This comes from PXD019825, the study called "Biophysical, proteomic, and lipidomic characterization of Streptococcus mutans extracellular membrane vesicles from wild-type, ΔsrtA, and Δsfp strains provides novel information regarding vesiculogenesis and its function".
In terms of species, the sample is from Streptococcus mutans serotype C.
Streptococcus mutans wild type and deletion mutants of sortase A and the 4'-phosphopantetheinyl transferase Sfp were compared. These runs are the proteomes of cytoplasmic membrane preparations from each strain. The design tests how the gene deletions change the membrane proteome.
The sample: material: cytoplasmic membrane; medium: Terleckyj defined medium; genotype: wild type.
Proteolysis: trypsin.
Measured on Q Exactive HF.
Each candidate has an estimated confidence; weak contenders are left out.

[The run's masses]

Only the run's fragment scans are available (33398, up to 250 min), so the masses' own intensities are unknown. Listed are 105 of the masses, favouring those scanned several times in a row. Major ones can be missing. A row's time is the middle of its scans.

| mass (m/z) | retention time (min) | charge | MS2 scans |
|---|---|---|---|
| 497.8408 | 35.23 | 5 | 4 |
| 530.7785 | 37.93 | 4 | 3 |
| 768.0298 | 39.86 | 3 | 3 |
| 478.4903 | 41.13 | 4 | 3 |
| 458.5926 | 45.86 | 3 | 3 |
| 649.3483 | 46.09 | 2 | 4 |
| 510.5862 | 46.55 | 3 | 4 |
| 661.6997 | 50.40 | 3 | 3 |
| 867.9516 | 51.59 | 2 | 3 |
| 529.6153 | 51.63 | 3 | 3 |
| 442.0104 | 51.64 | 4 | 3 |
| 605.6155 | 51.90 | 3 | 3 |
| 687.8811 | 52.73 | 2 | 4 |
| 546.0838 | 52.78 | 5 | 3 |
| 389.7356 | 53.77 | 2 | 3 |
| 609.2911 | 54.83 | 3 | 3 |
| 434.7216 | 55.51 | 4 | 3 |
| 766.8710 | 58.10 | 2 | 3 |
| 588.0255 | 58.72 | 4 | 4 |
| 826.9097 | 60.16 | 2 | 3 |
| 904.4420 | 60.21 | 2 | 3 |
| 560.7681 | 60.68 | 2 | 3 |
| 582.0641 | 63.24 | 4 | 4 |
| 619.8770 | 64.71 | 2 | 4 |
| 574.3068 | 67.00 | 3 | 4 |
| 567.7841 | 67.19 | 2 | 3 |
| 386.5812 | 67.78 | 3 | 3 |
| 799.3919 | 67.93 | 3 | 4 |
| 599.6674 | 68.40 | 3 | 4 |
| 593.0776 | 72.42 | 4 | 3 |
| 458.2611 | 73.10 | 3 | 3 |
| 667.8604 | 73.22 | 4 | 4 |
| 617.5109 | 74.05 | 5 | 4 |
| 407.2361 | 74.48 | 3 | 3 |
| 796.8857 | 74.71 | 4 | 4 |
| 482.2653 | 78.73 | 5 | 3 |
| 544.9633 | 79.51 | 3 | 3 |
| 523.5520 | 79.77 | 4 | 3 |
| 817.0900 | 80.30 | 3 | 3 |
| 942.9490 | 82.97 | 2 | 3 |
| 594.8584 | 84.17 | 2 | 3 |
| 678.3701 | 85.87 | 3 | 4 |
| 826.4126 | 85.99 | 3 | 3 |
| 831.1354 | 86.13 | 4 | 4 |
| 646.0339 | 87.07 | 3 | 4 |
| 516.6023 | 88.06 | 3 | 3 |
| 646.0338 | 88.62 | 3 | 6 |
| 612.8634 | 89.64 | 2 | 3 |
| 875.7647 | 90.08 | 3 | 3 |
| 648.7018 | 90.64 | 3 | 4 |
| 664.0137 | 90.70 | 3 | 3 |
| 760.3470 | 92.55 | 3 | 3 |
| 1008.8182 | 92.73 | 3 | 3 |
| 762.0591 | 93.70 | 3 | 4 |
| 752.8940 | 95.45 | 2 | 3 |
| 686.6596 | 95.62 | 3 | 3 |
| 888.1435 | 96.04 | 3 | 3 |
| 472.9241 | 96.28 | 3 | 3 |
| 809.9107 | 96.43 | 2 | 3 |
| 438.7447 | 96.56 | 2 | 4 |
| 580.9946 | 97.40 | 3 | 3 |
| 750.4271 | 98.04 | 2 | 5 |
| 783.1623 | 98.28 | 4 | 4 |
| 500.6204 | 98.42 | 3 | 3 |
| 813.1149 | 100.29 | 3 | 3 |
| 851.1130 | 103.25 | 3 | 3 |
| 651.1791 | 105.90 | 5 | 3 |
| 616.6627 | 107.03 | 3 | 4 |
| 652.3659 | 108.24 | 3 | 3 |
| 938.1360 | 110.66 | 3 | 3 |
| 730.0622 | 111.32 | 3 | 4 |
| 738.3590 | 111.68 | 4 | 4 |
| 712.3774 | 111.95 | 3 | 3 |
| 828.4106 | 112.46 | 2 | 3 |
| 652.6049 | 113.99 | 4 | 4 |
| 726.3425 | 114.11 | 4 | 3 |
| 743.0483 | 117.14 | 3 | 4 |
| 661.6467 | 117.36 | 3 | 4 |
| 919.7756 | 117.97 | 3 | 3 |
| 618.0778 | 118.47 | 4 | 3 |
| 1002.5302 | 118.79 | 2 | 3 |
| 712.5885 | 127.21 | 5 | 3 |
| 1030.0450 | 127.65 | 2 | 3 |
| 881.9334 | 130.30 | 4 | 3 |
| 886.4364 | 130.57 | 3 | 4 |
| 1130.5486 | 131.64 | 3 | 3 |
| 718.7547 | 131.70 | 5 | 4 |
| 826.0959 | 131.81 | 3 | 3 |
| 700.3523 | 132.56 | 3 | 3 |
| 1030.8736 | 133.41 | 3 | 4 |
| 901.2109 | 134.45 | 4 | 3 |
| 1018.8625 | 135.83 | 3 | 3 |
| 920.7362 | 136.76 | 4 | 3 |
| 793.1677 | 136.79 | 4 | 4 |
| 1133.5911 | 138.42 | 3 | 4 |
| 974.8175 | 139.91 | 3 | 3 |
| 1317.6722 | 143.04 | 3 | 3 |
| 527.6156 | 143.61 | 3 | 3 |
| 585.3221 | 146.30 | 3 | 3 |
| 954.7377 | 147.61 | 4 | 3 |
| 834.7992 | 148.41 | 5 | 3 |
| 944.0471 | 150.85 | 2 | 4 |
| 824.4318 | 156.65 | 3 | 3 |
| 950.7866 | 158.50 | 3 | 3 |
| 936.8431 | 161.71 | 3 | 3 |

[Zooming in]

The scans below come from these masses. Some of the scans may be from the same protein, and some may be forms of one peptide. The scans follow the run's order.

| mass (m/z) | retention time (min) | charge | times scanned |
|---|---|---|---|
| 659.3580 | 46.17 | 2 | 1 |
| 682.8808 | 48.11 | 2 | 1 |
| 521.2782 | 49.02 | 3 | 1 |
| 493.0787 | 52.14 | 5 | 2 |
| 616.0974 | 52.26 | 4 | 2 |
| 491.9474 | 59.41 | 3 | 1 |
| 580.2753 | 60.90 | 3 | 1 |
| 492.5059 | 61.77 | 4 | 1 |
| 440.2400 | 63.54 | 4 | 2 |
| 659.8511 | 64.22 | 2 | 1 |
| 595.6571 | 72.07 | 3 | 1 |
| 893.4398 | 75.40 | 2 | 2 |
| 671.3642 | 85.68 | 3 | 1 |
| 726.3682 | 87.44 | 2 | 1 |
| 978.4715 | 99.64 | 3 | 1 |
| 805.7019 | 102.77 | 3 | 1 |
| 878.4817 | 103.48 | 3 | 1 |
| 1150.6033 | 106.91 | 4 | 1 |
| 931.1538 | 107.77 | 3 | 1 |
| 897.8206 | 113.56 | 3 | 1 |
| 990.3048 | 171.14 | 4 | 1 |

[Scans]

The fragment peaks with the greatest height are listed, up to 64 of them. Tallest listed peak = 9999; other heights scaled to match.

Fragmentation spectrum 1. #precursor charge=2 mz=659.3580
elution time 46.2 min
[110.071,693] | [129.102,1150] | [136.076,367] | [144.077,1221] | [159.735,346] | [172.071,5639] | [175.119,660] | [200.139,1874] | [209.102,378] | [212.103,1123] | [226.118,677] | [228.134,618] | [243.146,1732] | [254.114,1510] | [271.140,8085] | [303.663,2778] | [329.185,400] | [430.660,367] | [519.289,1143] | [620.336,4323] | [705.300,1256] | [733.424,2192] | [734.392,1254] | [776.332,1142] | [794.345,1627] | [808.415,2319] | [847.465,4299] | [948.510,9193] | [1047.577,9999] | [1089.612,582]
Annotation: 175.12 = y1; 519.29 = y5; 620.34 = y6; 733.42 = y7; 847.47 = y8; 948.51 = y9; 1047.58 = y10; 172.07 = b2; 271.14 = b3; 254.11 = b3-NH3; 144.08 = a2; 243.15 = a3; 200.14 = int(NI-CO); 228.13 = int(NI)
Proposed peptide: NGVVTNITSSGLR (99%)

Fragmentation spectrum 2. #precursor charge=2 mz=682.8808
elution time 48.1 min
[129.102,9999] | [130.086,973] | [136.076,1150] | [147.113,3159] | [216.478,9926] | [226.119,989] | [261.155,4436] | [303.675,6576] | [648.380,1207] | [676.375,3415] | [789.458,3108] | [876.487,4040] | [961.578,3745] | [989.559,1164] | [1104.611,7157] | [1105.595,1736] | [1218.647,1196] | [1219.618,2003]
Annotation: 147.11 = y1; 261.16 = y2; 676.38 = b6; 789.46 = b7; 876.49 = b8; 989.56 = b9; 1104.61 = b10; 1218.65 = b11; 129.10 = y1-H2O; 130.09 = y1-NH3; 648.38 = a6; 961.58 = a9; 136.08 = Y immonium
Proposed peptide: RLGSYVLSIDNK (99%)

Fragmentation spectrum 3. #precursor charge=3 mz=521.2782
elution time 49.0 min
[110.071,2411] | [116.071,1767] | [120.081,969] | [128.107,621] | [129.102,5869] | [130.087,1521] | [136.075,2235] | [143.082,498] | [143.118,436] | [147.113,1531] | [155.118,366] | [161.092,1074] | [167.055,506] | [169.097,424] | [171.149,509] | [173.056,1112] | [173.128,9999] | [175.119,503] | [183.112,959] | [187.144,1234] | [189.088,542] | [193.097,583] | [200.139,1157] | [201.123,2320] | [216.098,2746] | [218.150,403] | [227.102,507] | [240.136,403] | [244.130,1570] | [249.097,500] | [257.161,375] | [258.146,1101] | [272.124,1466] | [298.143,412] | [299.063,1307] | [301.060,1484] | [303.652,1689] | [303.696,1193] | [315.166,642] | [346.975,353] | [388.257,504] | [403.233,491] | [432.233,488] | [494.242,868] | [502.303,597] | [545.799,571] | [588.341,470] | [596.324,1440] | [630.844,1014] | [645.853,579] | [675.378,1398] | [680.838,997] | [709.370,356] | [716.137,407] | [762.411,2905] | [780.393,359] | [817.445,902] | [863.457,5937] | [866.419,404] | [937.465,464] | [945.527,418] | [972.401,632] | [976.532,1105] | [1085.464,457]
Annotation: 147.11 = y1; 588.34 = y5; 675.38 = y6; 762.41 = y7; 863.46 = y8; 432.23 = y8(2+); 976.53 = y9; 545.80 = y10(2+); 596.32 = y11(2+); 645.85 = y12(2+); 173.06 = b2; 272.12 = b3; 129.10 = y1-H2O; 130.09 = y1-NH3; 257.16 = y4-H2O(2+); 244.13 = a3; 240.14 = int(SGL-H2O); 258.15 = int(SGL); 315.17 = int(VTN)
Proposed peptide: N[+0.9840]GVVTNITSSGLRDK (90%)

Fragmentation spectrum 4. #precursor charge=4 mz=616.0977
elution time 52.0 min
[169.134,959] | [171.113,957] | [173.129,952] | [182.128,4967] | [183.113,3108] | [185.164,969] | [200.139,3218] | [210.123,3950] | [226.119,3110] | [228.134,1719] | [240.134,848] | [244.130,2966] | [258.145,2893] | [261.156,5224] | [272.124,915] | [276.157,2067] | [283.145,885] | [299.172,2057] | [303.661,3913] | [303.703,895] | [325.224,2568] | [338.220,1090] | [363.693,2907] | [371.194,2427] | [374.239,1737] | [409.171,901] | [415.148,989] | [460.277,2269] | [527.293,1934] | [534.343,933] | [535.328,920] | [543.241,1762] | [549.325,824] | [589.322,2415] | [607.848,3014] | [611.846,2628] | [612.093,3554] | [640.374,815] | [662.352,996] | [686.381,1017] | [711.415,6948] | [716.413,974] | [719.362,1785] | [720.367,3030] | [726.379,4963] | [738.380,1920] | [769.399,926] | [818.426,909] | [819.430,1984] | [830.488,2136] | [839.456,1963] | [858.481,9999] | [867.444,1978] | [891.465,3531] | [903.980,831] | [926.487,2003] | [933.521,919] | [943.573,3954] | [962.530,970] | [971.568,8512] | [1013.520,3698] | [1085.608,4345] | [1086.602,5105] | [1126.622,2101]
Annotation: 276.16 = y2; 460.28 = y4; 589.32 = y5; 726.38 = y6; 363.69 = y6(2+); 839.46 = y7; 926.49 = y8; 1013.52 = y9; 1126.62 = y10; 891.47 = y16(2+); 527.29 = y19(4+); 228.13 = b2; 611.85 = b11(2+); 258.15 = y2-H2O; 210.12 = b2-H2O; 338.22 = b3-H2O; 534.34 = b5-H2O; 535.33 = b5-NH3; 962.53 = b9-NH3; 716.41 = b13-NH3(2+); 200.14 = a2; 325.22 = int(VKP); 415.15 = int(PSDD); 543.24 = int(PSDDK)
Proposed peptide: QVKPVKPSDDKLLSSIHEAIEK (99%)

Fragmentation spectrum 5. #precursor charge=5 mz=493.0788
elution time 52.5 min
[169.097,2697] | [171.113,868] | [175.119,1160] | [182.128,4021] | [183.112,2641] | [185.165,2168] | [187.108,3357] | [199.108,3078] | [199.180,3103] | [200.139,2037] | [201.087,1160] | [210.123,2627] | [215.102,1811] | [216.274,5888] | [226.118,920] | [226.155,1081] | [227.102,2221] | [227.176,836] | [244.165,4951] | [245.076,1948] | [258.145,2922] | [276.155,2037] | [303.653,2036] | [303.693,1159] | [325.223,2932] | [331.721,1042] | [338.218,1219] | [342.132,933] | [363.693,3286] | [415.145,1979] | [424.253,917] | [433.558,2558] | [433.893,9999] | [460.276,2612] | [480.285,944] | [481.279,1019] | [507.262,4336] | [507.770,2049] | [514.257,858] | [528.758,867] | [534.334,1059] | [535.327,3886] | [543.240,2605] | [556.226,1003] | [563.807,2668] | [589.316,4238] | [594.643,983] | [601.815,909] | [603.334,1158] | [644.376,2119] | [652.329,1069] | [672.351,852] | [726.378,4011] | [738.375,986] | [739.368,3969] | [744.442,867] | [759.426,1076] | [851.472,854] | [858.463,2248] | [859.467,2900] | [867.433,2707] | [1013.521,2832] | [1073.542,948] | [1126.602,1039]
The same neutral mass as scan 4, at another charge and at about the same time. The peaks in common include that scan's y2, y4, y5, y6, y6(2+), y9 and y10.
Annotation: 276.16 = y2; 460.28 = y4; 589.32 = y5; 726.38 = y6; 363.69 = y6(2+); 1013.52 = y9; 507.26 = y9(2+); 1126.60 = y10; 563.81 = y10(2+); 594.64 = y16(3+); 258.15 = y2-H2O; 210.12 = b2-H2O; 338.22 = b3-H2O; 534.33 = b5-H2O; 535.33 = b5-NH3; 331.72 = b6-H2O(2+); 424.25 = b8-NH3(2+); 481.28 = b9-H2O(2+); 603.33 = b11-NH3(2+); 759.43 = b14-H2O(2+); 200.14 = a2; 325.22 = int(VKP); 415.15 = int(PSDD); 543.24 = int(PSDDK)
Proposed peptide: QVKPVKPSDDKLLSSIHEAIEK (90%)

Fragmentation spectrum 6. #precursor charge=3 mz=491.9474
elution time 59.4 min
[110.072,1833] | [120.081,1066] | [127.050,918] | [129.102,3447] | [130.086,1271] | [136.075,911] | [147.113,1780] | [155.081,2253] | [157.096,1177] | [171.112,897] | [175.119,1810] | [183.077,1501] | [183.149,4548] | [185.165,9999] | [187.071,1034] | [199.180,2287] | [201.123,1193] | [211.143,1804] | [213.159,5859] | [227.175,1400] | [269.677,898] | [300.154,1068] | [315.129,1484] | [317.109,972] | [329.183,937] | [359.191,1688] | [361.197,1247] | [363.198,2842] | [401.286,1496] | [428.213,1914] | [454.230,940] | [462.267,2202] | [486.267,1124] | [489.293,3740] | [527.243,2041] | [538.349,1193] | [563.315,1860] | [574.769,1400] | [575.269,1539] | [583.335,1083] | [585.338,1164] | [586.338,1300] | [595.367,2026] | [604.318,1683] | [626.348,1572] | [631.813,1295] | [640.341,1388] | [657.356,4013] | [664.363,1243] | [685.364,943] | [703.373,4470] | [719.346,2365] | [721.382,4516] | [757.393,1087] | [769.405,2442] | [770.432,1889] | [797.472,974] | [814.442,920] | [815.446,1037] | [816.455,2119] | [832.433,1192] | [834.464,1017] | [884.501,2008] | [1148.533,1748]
Annotation: 175.12 = y1; 703.37 = y6; 816.46 = y7; 586.34 = b5; 657.36 = b6; 329.18 = b6(2+); 884.50 = b8; 685.36 = y6-H2O; 664.36 = y12-NH3(2+); 640.34 = b6-NH3
Proposed peptide: QLTSRALNEATIR via the M+1 peak (30%)

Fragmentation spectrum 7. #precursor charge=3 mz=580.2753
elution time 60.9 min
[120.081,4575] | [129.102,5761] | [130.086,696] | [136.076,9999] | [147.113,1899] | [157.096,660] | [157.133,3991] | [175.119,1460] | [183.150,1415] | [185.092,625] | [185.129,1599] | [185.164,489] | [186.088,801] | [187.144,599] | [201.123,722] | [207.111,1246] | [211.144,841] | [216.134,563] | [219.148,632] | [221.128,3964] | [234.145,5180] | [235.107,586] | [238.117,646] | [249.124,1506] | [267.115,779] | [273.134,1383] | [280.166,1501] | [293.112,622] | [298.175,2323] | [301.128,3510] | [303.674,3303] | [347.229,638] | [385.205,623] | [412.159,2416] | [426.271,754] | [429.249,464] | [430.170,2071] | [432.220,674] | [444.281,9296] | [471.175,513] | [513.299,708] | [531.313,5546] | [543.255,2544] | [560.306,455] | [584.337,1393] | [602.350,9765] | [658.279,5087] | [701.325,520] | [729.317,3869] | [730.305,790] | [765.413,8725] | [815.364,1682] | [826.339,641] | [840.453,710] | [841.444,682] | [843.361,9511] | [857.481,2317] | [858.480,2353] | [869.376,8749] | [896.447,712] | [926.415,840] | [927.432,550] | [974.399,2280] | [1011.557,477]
Annotation: 147.11 = y1; 234.15 = y2; 347.23 = y3; 444.28 = y4; 531.31 = y5; 602.35 = y6; 765.41 = y7; 896.45 = y8; 301.13 = b2; 430.17 = b3; 543.26 = b4; 658.28 = b5; 729.32 = b6; 843.36 = b7; 974.40 = b8; 129.10 = y1-H2O; 130.09 = y1-NH3; 216.13 = y2-H2O; 426.27 = y4-H2O; 513.30 = y5-H2O; 584.34 = y6-H2O; 412.16 = b3-H2O; 826.34 = b7-NH3; 273.13 = a2; 701.33 = a6; 815.36 = a7; 157.10 = int(SP-CO); 183.15 = int(PL-CO); 185.09 = int(SP); 186.09 = int(AN); 201.12 = int(LS); 207.11 = int(YA-CO); 211.14 = int(PL); 235.11 = int(YA); 280.17 = int(SPL-H2O); 293.11 = int(YE); 298.18 = int(SPL); 385.21 = int(SPLS); 136.08 = Y immonium
Proposed peptide: HYEIDANMYASPLSK (99%)

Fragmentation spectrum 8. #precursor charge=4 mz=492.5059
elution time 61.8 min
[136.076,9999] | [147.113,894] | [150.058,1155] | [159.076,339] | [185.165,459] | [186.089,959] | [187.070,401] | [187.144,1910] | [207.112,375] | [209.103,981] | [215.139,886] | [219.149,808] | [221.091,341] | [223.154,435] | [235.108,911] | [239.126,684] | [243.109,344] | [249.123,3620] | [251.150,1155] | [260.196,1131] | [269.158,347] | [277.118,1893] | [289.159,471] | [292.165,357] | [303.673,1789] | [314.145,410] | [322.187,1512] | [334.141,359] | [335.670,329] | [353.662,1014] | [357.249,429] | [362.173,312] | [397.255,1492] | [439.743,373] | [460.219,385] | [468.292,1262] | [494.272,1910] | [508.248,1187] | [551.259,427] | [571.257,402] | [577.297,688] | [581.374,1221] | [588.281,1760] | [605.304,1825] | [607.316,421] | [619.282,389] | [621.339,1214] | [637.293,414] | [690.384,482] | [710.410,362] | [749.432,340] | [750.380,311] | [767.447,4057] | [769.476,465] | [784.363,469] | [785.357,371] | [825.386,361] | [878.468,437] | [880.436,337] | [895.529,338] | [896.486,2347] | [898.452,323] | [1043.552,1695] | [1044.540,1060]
Annotation: 147.11 = y1; 260.20 = y2; 397.26 = y3; 468.29 = y4; 581.37 = y5; 767.45 = y7; 896.49 = y8; 1043.55 = y9; 292.17 = b2; 239.13 = b4(2+); 605.30 = b5; 825.39 = b7; 749.43 = y7-H2O; 878.47 = y8-H2O; 439.74 = y8-H2O(2+); 460.22 = b4-NH3; 588.28 = b5-NH3; 159.08 = int(EG-CO); 187.07 = int(EG); 207.11 = int(YA-CO); 209.10 = int(AH); 221.09 = int(YG); 223.15 = int(HI-CO); 235.11 = int(YA); 243.11 = int(NQ); 249.12 = int(FE-CO); 251.15 = int(HI); 277.12 = int(FE); 314.15 = int(ANQ); 322.19 = int(LAH); 334.14 = int(FEG); 136.08 = Y immonium
Proposed peptide: KYANQYGVFEGELAHIK (99%)

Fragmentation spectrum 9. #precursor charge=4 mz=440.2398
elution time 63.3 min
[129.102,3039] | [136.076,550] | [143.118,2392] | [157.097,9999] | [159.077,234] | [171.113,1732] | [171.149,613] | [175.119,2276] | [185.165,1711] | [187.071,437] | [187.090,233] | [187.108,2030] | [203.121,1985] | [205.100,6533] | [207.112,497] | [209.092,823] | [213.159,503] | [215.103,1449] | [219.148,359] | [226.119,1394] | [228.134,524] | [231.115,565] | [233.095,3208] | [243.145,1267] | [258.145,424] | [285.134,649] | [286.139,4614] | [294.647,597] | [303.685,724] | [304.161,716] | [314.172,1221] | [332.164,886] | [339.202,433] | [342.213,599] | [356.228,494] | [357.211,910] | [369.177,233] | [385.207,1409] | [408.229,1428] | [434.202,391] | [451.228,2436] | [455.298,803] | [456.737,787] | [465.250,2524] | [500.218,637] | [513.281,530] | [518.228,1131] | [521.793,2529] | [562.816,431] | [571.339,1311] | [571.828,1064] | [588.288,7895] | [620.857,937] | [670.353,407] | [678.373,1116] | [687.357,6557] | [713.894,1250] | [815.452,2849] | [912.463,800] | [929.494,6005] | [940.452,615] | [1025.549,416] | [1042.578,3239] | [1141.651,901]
Annotation: 175.12 = y1; 304.16 = y2; 451.23 = y3; 226.12 = y3(2+); 588.29 = y4; 294.65 = y4(2+); 687.36 = y5; 815.45 = y6; 408.23 = y6(2+); 929.49 = y7; 465.25 = y7(2+); 1042.58 = y8; 521.79 = y8(2+); 1141.65 = y9; 620.86 = y10(2+); 678.37 = y11(2+); 713.89 = y12(2+); 233.10 = b2; 332.16 = b3; 518.23 = b5; 434.20 = y3-NH3; 912.46 = y7-NH3; 456.74 = y7-NH3(2+); 1025.55 = y8-NH3; 513.28 = y8-NH3(2+); 562.82 = y9-NH3(2+); 500.22 = b5-H2O; 205.10 = a2; 143.12 = int(VA-CO); 159.08 = int(AD-CO); 171.11 = int(VA); 185.17 = int(VI-CO); 187.07 = int(AD); 187.11 = int(DV-CO); 203.12 = int(MV-CO); 213.16 = int(VI); 215.10 = int(DV); 228.13 = int(IN); 231.12 = int(MV); 243.15 = int(NK); 285.13 = int(HF); 286.14 = int(VAD); 314.17 = int(DVV); 342.21 = int(NKV); 356.23 = int(INK); 385.21 = int(VADV); 455.30 = int(VINK)
Proposed peptide: TMVADVVINKVHFER (99%)

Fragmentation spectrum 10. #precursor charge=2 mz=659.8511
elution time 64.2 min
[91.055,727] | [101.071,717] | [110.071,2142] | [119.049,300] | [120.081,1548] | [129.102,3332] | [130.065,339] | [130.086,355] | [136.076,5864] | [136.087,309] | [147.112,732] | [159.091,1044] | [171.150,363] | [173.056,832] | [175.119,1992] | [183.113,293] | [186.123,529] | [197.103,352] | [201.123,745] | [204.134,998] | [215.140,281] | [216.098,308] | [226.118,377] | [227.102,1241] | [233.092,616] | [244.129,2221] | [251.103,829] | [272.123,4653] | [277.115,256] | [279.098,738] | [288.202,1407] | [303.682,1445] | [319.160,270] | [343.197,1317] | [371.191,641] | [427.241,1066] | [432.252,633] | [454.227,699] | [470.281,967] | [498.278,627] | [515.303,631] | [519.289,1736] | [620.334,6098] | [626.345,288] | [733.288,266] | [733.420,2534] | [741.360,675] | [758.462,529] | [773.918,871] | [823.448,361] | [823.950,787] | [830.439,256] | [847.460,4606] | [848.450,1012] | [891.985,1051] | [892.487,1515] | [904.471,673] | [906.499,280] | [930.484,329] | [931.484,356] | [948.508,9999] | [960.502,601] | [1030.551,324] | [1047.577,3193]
Compared with scan 1, the neutral mass is about 0.99 Da heavier. Shared peaks include scan 1's y1, y5, y6, y7, y8, y9 and y10. Shifted by that mass: that scan's b2 to 173.06, b3 to 272.12.
Annotation: 175.12 = y1; 288.20 = y2; 432.25 = y4; 519.29 = y5; 620.33 = y6; 733.42 = y7; 847.46 = y8; 948.51 = y9; 1047.58 = y10; 173.06 = b2; 272.12 = b3; 371.19 = b4; 830.44 = y8-NH3; 931.48 = y9-NH3; 1030.55 = y10-NH3; 454.23 = b5-H2O; 244.13 = a3; 343.20 = a4; 183.11 = int(VT-H2O); 201.12 = int(VT); 215.14 = int(IT); 216.10 = int(TN)
Proposed peptide: N[+0.9840]GVVTNITSSGLR (98%)

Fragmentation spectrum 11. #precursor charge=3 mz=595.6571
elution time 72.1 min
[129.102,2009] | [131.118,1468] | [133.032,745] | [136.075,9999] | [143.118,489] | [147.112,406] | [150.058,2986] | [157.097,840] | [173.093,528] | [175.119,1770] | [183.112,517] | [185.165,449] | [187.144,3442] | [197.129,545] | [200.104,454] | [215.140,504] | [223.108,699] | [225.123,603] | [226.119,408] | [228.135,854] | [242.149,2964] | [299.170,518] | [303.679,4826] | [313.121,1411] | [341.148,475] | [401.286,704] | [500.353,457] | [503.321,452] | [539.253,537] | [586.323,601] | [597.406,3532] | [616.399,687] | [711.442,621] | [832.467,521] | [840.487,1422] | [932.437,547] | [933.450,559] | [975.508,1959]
Annotation: 175.12 = y1; 401.29 = y3; 500.35 = y4; 597.41 = y5; 711.44 = y6; 840.49 = y7; 157.10 = b2; 228.14 = b3; 299.17 = b4; 129.10 = a2; 200.10 = int(GAA)
Proposed peptide: VGAAISEGIM[+15.9949]ENPVIIR (99%)

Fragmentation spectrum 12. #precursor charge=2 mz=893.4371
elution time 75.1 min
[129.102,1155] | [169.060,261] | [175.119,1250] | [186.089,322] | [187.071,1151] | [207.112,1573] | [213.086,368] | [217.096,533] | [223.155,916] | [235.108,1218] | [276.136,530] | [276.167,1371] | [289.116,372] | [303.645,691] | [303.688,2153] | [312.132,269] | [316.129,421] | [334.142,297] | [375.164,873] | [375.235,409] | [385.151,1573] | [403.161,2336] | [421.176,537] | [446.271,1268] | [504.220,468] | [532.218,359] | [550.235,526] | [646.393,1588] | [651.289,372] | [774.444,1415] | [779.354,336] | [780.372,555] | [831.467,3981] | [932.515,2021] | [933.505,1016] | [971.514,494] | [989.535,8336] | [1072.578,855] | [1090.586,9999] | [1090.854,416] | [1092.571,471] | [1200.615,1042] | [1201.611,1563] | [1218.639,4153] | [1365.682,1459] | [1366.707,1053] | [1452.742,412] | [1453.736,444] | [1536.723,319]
Annotation: 175.12 = y1; 276.17 = y2; 375.24 = y3; 446.27 = y4; 646.39 = y6; 774.44 = y8; 831.47 = y9; 932.52 = y10; 989.54 = y11; 1090.59 = y12; 1218.64 = y13; 1452.74 = y15; 187.07 = b2; 334.14 = b3; 421.18 = b4; 971.51 = y11-H2O; 1072.58 = y12-H2O; 1201.61 = y13-NH3; 169.06 = b2-H2O; 316.13 = b3-H2O; 403.16 = b4-H2O; 550.24 = b5-H2O; 186.09 = int(GGA); 207.11 = int(FS-CO); 217.10 = int(FS-H2O); 235.11 = int(FS); 276.14 = int(FQ); 1453.74 = y15 iso1
Proposed peptide: EGFSFQTGTGGASLAVTR (90%)

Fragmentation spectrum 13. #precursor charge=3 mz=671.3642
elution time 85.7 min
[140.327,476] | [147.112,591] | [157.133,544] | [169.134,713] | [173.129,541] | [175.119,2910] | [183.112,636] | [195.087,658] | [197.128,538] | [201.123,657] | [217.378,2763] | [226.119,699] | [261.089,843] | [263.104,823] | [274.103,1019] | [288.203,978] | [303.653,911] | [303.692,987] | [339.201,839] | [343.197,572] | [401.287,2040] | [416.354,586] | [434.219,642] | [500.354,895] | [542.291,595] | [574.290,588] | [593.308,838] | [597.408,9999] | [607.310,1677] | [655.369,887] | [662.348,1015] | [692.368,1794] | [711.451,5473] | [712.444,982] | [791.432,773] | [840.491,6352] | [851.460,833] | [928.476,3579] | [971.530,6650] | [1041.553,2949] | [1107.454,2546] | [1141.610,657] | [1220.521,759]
Relative to scan 11, this peptide measures about 227.12 Da heavier. Recurring here: that scan's y1, y3, y4, y5, y6 and y7.
Annotation: 175.12 = y1; 288.20 = y2; 401.29 = y3; 500.35 = y4; 597.41 = y5; 711.45 = y6; 840.49 = y7; 971.53 = y8; 343.20 = b3; 542.29 = b6; 655.37 = b7; 928.48 = b10; 1041.55 = b11; 226.12 = b2-H2O; 169.13 = int(PV-CO); 173.13 = int(IS-CO); 183.11 = int(IS-H2O); 197.13 = int(PV); 201.12 = int(IS); 261.09 = int(ME); 274.10 = int(SEG)
Proposed peptide: DKVGAAISEGIMENPVIIR (99%)

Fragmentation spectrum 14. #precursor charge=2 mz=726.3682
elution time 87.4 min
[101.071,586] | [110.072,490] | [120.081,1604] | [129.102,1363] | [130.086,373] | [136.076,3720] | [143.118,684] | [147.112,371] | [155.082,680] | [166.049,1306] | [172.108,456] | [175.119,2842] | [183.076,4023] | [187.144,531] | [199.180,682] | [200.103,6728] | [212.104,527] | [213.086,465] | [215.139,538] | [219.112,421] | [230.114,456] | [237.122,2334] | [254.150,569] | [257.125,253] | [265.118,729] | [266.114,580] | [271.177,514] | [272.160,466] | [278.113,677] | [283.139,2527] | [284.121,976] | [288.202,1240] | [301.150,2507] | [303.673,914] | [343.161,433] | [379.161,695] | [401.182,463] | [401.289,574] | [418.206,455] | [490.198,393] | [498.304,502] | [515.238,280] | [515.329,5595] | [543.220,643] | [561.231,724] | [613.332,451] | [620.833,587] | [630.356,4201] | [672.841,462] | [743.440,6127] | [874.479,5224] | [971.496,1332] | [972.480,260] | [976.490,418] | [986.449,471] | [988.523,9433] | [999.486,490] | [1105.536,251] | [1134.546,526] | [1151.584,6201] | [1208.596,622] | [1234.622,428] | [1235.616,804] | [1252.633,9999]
Annotation: 175.12 = y1; 288.20 = y2; 401.29 = y3; 515.33 = y4; 630.36 = y5; 743.44 = y6; 874.48 = y7; 988.52 = y8; 1151.58 = y9; 1252.63 = y10; 200.10 = b2; 301.15 = b3; 271.18 = y2-NH3; 498.30 = y4-NH3; 613.33 = y5-NH3; 971.50 = y8-NH3; 1234.62 = y10-H2O; 1235.62 = y10-NH3; 183.08 = b2-NH3; 283.14 = b3-H2O; 284.12 = b3-NH3; 561.23 = b5-NH3; 172.11 = a2; 212.10 = int(QT-H2O); 230.11 = int(QT); 237.12 = int(TY-CO); 265.12 = int(TY); 278.11 = int(YN); 343.16 = int(LDN); 379.16 = int(TYN); 101.07 = Q immonium; 136.08 = Y immonium
Proposed peptide: AQTYNMLDNILR (99%)

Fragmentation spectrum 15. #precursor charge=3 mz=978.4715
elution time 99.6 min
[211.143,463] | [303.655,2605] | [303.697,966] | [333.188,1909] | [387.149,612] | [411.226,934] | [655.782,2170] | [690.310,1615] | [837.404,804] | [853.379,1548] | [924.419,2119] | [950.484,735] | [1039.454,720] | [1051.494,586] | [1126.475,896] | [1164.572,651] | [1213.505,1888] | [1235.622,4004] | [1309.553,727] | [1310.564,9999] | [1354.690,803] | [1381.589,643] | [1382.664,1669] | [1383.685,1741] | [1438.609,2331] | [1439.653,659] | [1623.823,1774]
Annotation: 333.19 = y3; 690.31 = y7; 853.38 = y8; 924.42 = y9; 1039.45 = y10; 1126.48 = y11; 1213.51 = y12; 1310.56 = y13; 655.78 = y13(2+); 1381.59 = y14; 1438.61 = y15; 837.40 = b8; 950.48 = b9; 1164.57 = b11; 1235.62 = b12; 1623.82 = b16; 387.15 = int(PSSD)
Proposed peptide: AIATDDIHIDVAFLGAPSSDAYGNAN[+0.9840]GTR (95%); alternatively AIATDDIHIDVAFLGAPSSDAYGN[+0.9840]ANGTR (5%)
These differ only in where the modification sits.

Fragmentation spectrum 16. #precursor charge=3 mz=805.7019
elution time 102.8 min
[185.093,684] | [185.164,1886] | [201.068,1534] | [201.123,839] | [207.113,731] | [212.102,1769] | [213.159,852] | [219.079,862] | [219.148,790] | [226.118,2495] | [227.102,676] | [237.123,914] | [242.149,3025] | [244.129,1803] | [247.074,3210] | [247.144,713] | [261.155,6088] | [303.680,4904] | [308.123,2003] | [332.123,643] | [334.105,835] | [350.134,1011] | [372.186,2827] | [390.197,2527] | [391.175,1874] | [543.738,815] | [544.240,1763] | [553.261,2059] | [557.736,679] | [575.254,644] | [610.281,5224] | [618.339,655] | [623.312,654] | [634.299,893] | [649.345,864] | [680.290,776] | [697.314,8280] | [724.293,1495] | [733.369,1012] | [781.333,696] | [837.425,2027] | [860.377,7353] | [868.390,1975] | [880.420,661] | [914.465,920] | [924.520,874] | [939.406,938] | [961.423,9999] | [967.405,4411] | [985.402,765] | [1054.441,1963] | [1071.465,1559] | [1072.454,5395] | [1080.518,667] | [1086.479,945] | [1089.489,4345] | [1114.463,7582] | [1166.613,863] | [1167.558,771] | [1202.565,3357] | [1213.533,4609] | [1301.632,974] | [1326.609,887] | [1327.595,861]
Annotation: 261.16 = y2; 390.20 = y3; 553.26 = y4; 610.28 = y5; 697.31 = y6; 860.38 = y7; 961.42 = y8; 1089.49 = y9; 1202.57 = y10; 1301.63 = y11; 247.07 = b2; 334.11 = b3; 724.29 = b6; 967.41 = b8; 1114.46 = b9; 557.74 = b9(2+); 1213.53 = b10; 1326.61 = b11; 244.13 = y2-NH3; 372.19 = y3-H2O; 680.29 = y6-NH3; 1071.47 = y9-H2O; 1072.45 = y9-NH3; 219.08 = a2; 939.41 = a8; 185.16 = int(VL-CO); 213.16 = int(VL); 219.15 = int(FV-CO); 242.15 = int(LQ); 247.14 = int(FV); 308.12 = int(YSG); 332.12 = int(DSF-H2O); 350.13 = int(DSF); 391.18 = int(GWF)
Proposed peptide: MDSFDKGWFVLQTYSGYENK (99%)

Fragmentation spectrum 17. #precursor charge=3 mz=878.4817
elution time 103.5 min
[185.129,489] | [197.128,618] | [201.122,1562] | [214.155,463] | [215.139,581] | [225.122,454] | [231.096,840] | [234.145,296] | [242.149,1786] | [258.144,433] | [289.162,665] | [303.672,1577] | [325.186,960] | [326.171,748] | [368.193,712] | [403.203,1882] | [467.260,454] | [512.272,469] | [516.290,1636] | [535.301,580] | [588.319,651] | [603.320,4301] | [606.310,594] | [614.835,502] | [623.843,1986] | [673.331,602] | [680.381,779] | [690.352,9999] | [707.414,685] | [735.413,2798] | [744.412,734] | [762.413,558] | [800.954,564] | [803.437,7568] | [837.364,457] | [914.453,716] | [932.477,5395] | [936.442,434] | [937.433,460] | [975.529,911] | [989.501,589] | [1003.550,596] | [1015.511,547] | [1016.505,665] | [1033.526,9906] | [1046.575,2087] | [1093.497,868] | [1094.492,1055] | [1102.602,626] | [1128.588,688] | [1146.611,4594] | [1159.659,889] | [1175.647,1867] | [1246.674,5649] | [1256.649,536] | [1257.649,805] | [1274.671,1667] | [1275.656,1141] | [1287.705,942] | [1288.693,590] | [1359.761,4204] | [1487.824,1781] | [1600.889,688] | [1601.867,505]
Annotation: 289.16 = y2; 403.20 = y3; 516.29 = y4; 603.32 = y5; 690.35 = y6; 803.44 = y7; 932.48 = y8; 1033.53 = y9; 1146.61 = y10; 1274.67 = y11; 201.12 = b2; 258.14 = b3; 735.41 = b8; 467.26 = b10(2+); 1175.65 = b12; 588.32 = b12(2+); 1246.67 = b13; 623.84 = b13(2+); 1359.76 = b14; 680.38 = b14(2+); 1487.82 = b15; 744.41 = b15(2+); 1600.89 = b16; 800.95 = b16(2+); 673.33 = y6-NH3; 1015.51 = y9-H2O; 1016.51 = y9-NH3; 1128.59 = y10-H2O; 1256.65 = y11-H2O; 1257.65 = y11-NH3; 368.19 = b5-H2O; 614.84 = b13-H2O(2+); 707.41 = a8; 185.13 = int(AL); 197.13 = int(TI-H2O); 214.16 = int(LQ-CO); 215.14 = int(TI); 231.10 = int(TE); 242.15 = int(LQ); 512.27 = int(PTIEA)
Proposed peptide: SLGGAVLHPTIEALQLTEISSLNNR (99%)

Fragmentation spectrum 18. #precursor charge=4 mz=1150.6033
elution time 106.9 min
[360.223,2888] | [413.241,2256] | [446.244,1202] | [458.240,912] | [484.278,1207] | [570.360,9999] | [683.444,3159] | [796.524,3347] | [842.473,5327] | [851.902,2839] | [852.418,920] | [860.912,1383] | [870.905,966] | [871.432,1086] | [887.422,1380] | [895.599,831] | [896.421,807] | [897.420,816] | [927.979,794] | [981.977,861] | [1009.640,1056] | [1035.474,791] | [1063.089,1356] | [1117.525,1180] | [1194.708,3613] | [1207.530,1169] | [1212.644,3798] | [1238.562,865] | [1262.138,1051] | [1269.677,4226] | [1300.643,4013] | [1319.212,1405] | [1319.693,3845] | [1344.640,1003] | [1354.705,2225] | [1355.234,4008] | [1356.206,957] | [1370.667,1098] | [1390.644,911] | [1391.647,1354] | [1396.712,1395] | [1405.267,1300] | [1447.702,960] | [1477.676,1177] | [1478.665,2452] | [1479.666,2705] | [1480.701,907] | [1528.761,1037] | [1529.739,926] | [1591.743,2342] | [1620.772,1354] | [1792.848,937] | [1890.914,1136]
Annotation: no ion series assigned
Proposed peptide: not identified

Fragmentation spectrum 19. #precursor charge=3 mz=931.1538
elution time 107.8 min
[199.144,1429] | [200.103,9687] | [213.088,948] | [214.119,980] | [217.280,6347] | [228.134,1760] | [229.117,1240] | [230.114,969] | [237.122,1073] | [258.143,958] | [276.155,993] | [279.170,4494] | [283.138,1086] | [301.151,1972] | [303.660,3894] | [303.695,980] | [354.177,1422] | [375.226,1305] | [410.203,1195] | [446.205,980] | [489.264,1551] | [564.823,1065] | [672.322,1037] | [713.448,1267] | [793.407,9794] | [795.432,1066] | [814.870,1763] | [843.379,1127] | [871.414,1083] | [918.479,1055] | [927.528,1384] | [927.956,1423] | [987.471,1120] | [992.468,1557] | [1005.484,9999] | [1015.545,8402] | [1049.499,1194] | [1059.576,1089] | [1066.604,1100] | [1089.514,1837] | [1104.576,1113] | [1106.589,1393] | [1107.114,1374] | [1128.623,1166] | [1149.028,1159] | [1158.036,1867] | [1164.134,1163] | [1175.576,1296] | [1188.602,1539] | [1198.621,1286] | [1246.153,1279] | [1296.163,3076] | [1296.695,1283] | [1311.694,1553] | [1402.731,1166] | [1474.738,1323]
Annotation: 276.16 = y2; 375.23 = y3; 489.26 = y4; 918.48 = y8; 1015.55 = y9; 1128.62 = y10; 564.82 = y10(2+); 1106.59 = y19(2+); 1164.13 = y20(2+); 1296.16 = y22(2+); 200.10 = b2; 301.15 = b3; 258.14 = y2-H2O; 283.14 = b3-H2O; 446.21 = b4-H2O
Proposed peptide: AQTYN[+0.9840]MLDNILRVEIPTQTVNVEK via the M+1 peak (40%); alternatively AQTYNMLDN[+0.9840]ILRVEIPTQTVNVEK via the M+1 peak (35%); alternatively AQTYNMLDNILRVEIPTQTVNVEK via the M+2 peak (15%)
A deamidated peptide is hard to tell from a heavier isotope of the unmodified one.

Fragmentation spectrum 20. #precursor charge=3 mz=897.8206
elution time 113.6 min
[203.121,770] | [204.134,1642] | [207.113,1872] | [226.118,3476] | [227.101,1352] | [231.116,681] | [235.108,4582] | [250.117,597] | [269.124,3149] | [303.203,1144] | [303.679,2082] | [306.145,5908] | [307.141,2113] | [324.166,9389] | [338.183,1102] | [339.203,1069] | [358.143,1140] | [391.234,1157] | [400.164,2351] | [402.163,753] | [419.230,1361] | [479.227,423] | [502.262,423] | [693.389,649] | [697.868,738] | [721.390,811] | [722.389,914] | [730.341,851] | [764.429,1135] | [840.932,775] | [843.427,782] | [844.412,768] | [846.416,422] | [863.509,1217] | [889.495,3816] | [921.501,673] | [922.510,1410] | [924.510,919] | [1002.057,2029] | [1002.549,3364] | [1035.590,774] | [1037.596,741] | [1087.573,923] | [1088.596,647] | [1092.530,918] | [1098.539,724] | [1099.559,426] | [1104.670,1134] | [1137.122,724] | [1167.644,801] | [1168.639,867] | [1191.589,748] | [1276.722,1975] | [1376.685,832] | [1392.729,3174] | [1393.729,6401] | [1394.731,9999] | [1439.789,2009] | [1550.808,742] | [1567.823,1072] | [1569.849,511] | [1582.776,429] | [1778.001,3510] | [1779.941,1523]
Annotation: 338.18 = y2; 693.39 = y5; 764.43 = y6; 863.51 = y7; 1104.67 = y9; 1276.72 = y11; 1439.79 = y12; 1567.82 = y13; 1778.00 = y15; 889.50 = y15(2+); 1002.06 = y17(2+); 1087.57 = y19(2+); 1137.12 = y20(2+); 235.11 = b2; 306.15 = b3; 419.23 = b4; 1550.81 = y13-NH3; 1168.64 = b22-H2O(2+); 207.11 = a2; 391.23 = a4; 269.12 = int(GNP); 339.20 = int(QPI); 502.26 = int(PIQY)
Proposed peptide: AYAIVGNPQPIQYGDKIVALIEYR (99%)

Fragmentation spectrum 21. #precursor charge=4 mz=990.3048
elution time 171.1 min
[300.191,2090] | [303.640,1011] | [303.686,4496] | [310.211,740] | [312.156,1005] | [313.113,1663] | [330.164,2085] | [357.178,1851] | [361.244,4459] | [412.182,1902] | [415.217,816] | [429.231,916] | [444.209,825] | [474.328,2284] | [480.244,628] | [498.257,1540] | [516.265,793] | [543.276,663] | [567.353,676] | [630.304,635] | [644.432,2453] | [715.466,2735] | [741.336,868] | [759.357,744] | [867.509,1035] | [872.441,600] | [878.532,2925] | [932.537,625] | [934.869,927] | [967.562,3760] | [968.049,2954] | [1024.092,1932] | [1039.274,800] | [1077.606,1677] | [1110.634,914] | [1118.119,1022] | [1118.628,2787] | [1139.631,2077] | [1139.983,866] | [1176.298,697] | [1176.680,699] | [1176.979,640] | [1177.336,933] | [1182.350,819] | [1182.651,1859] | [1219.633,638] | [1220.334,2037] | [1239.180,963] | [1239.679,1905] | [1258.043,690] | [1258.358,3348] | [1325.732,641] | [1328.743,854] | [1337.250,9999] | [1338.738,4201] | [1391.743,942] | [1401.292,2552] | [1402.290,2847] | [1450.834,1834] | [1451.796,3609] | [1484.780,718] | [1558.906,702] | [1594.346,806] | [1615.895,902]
Annotation: no ion series assigned
Proposed peptide: unidentified

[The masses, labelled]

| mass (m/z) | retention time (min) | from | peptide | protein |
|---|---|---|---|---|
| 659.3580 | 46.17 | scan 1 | NGVVTNITSSGLR | cilA |
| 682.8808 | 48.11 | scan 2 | RLGSYVLSIDNK | nadK |
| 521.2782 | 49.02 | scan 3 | N[+0.9840]GVVTNITSSGLRDK | cilA |
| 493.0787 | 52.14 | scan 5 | QVKPVKPSDDKLLSSIHEAIEK | cilA |
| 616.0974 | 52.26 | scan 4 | QVKPVKPSDDKLLSSIHEAIEK | cilA |
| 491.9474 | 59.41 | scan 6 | QLTSRALNEATIR via the M+1 peak (only a guess) | nadK, if the peptide is right |
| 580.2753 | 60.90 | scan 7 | HYEIDANMYASPLSK | cilA |
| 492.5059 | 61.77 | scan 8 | KYANQYGVFEGELAHIK | cilA |
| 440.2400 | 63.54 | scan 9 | TMVADVVINKVHFER | nadK |
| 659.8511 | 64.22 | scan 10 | N[+0.9840]GVVTNITSSGLR | cilA |
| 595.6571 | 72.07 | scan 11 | VGAAISEGIM[+15.9949]ENPVIIR | cilA |
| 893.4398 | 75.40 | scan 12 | EGFSFQTGTGGASLAVTR | cilA |
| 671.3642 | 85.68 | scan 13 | DKVGAAISEGIMENPVIIR | cilA |
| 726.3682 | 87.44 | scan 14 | AQTYNMLDNILR | nusG |
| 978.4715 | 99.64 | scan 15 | AIATDDIHIDVAFLGAPSSDAYGNAN[+0.9840]GTR (site uncertain) | cilA |
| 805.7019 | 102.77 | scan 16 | MDSFDKGWFVLQTYSGYENK | nusG |
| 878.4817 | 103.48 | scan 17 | SLGGAVLHPTIEALQLTEISSLNNR | nadK |
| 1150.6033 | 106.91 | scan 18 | unassigned | - |
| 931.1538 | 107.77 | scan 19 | AQTYN[+0.9840]MLDNILRVEIPTQTVNVEK via the M+1 peak (uncertain) | nusG |
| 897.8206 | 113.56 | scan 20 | AYAIVGNPQPIQYGDKIVALIEYR | cilA |
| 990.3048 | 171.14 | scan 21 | unassigned | - |

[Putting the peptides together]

- Scans 1, 3, 4, 5, 7, 8, 10, 11, 12, 13, 15 and 20: 10 peptides of Citrate lyase alpha chain (cilA, Q8DUC1). These scans cover residues 13-29, 37-58, 115-146, 154-182, 272-289, 346-360 and 477-500 of its 511 residues.
- Scans 2, 9 and 17: 3 peptides of NAD kinase (nadK, Q8DU98). These scans cover residues 141-155, 175-199 and 222-233 of its 277 residues. Scan 6 may belong here too.
- Scans 14, 16 and 19: 3 peptides of Transcription termination/antitermination protein NusG (nusG, A0AAX1K2L3). These scans cover residues 1-20 and 29-52 of its 178 residues.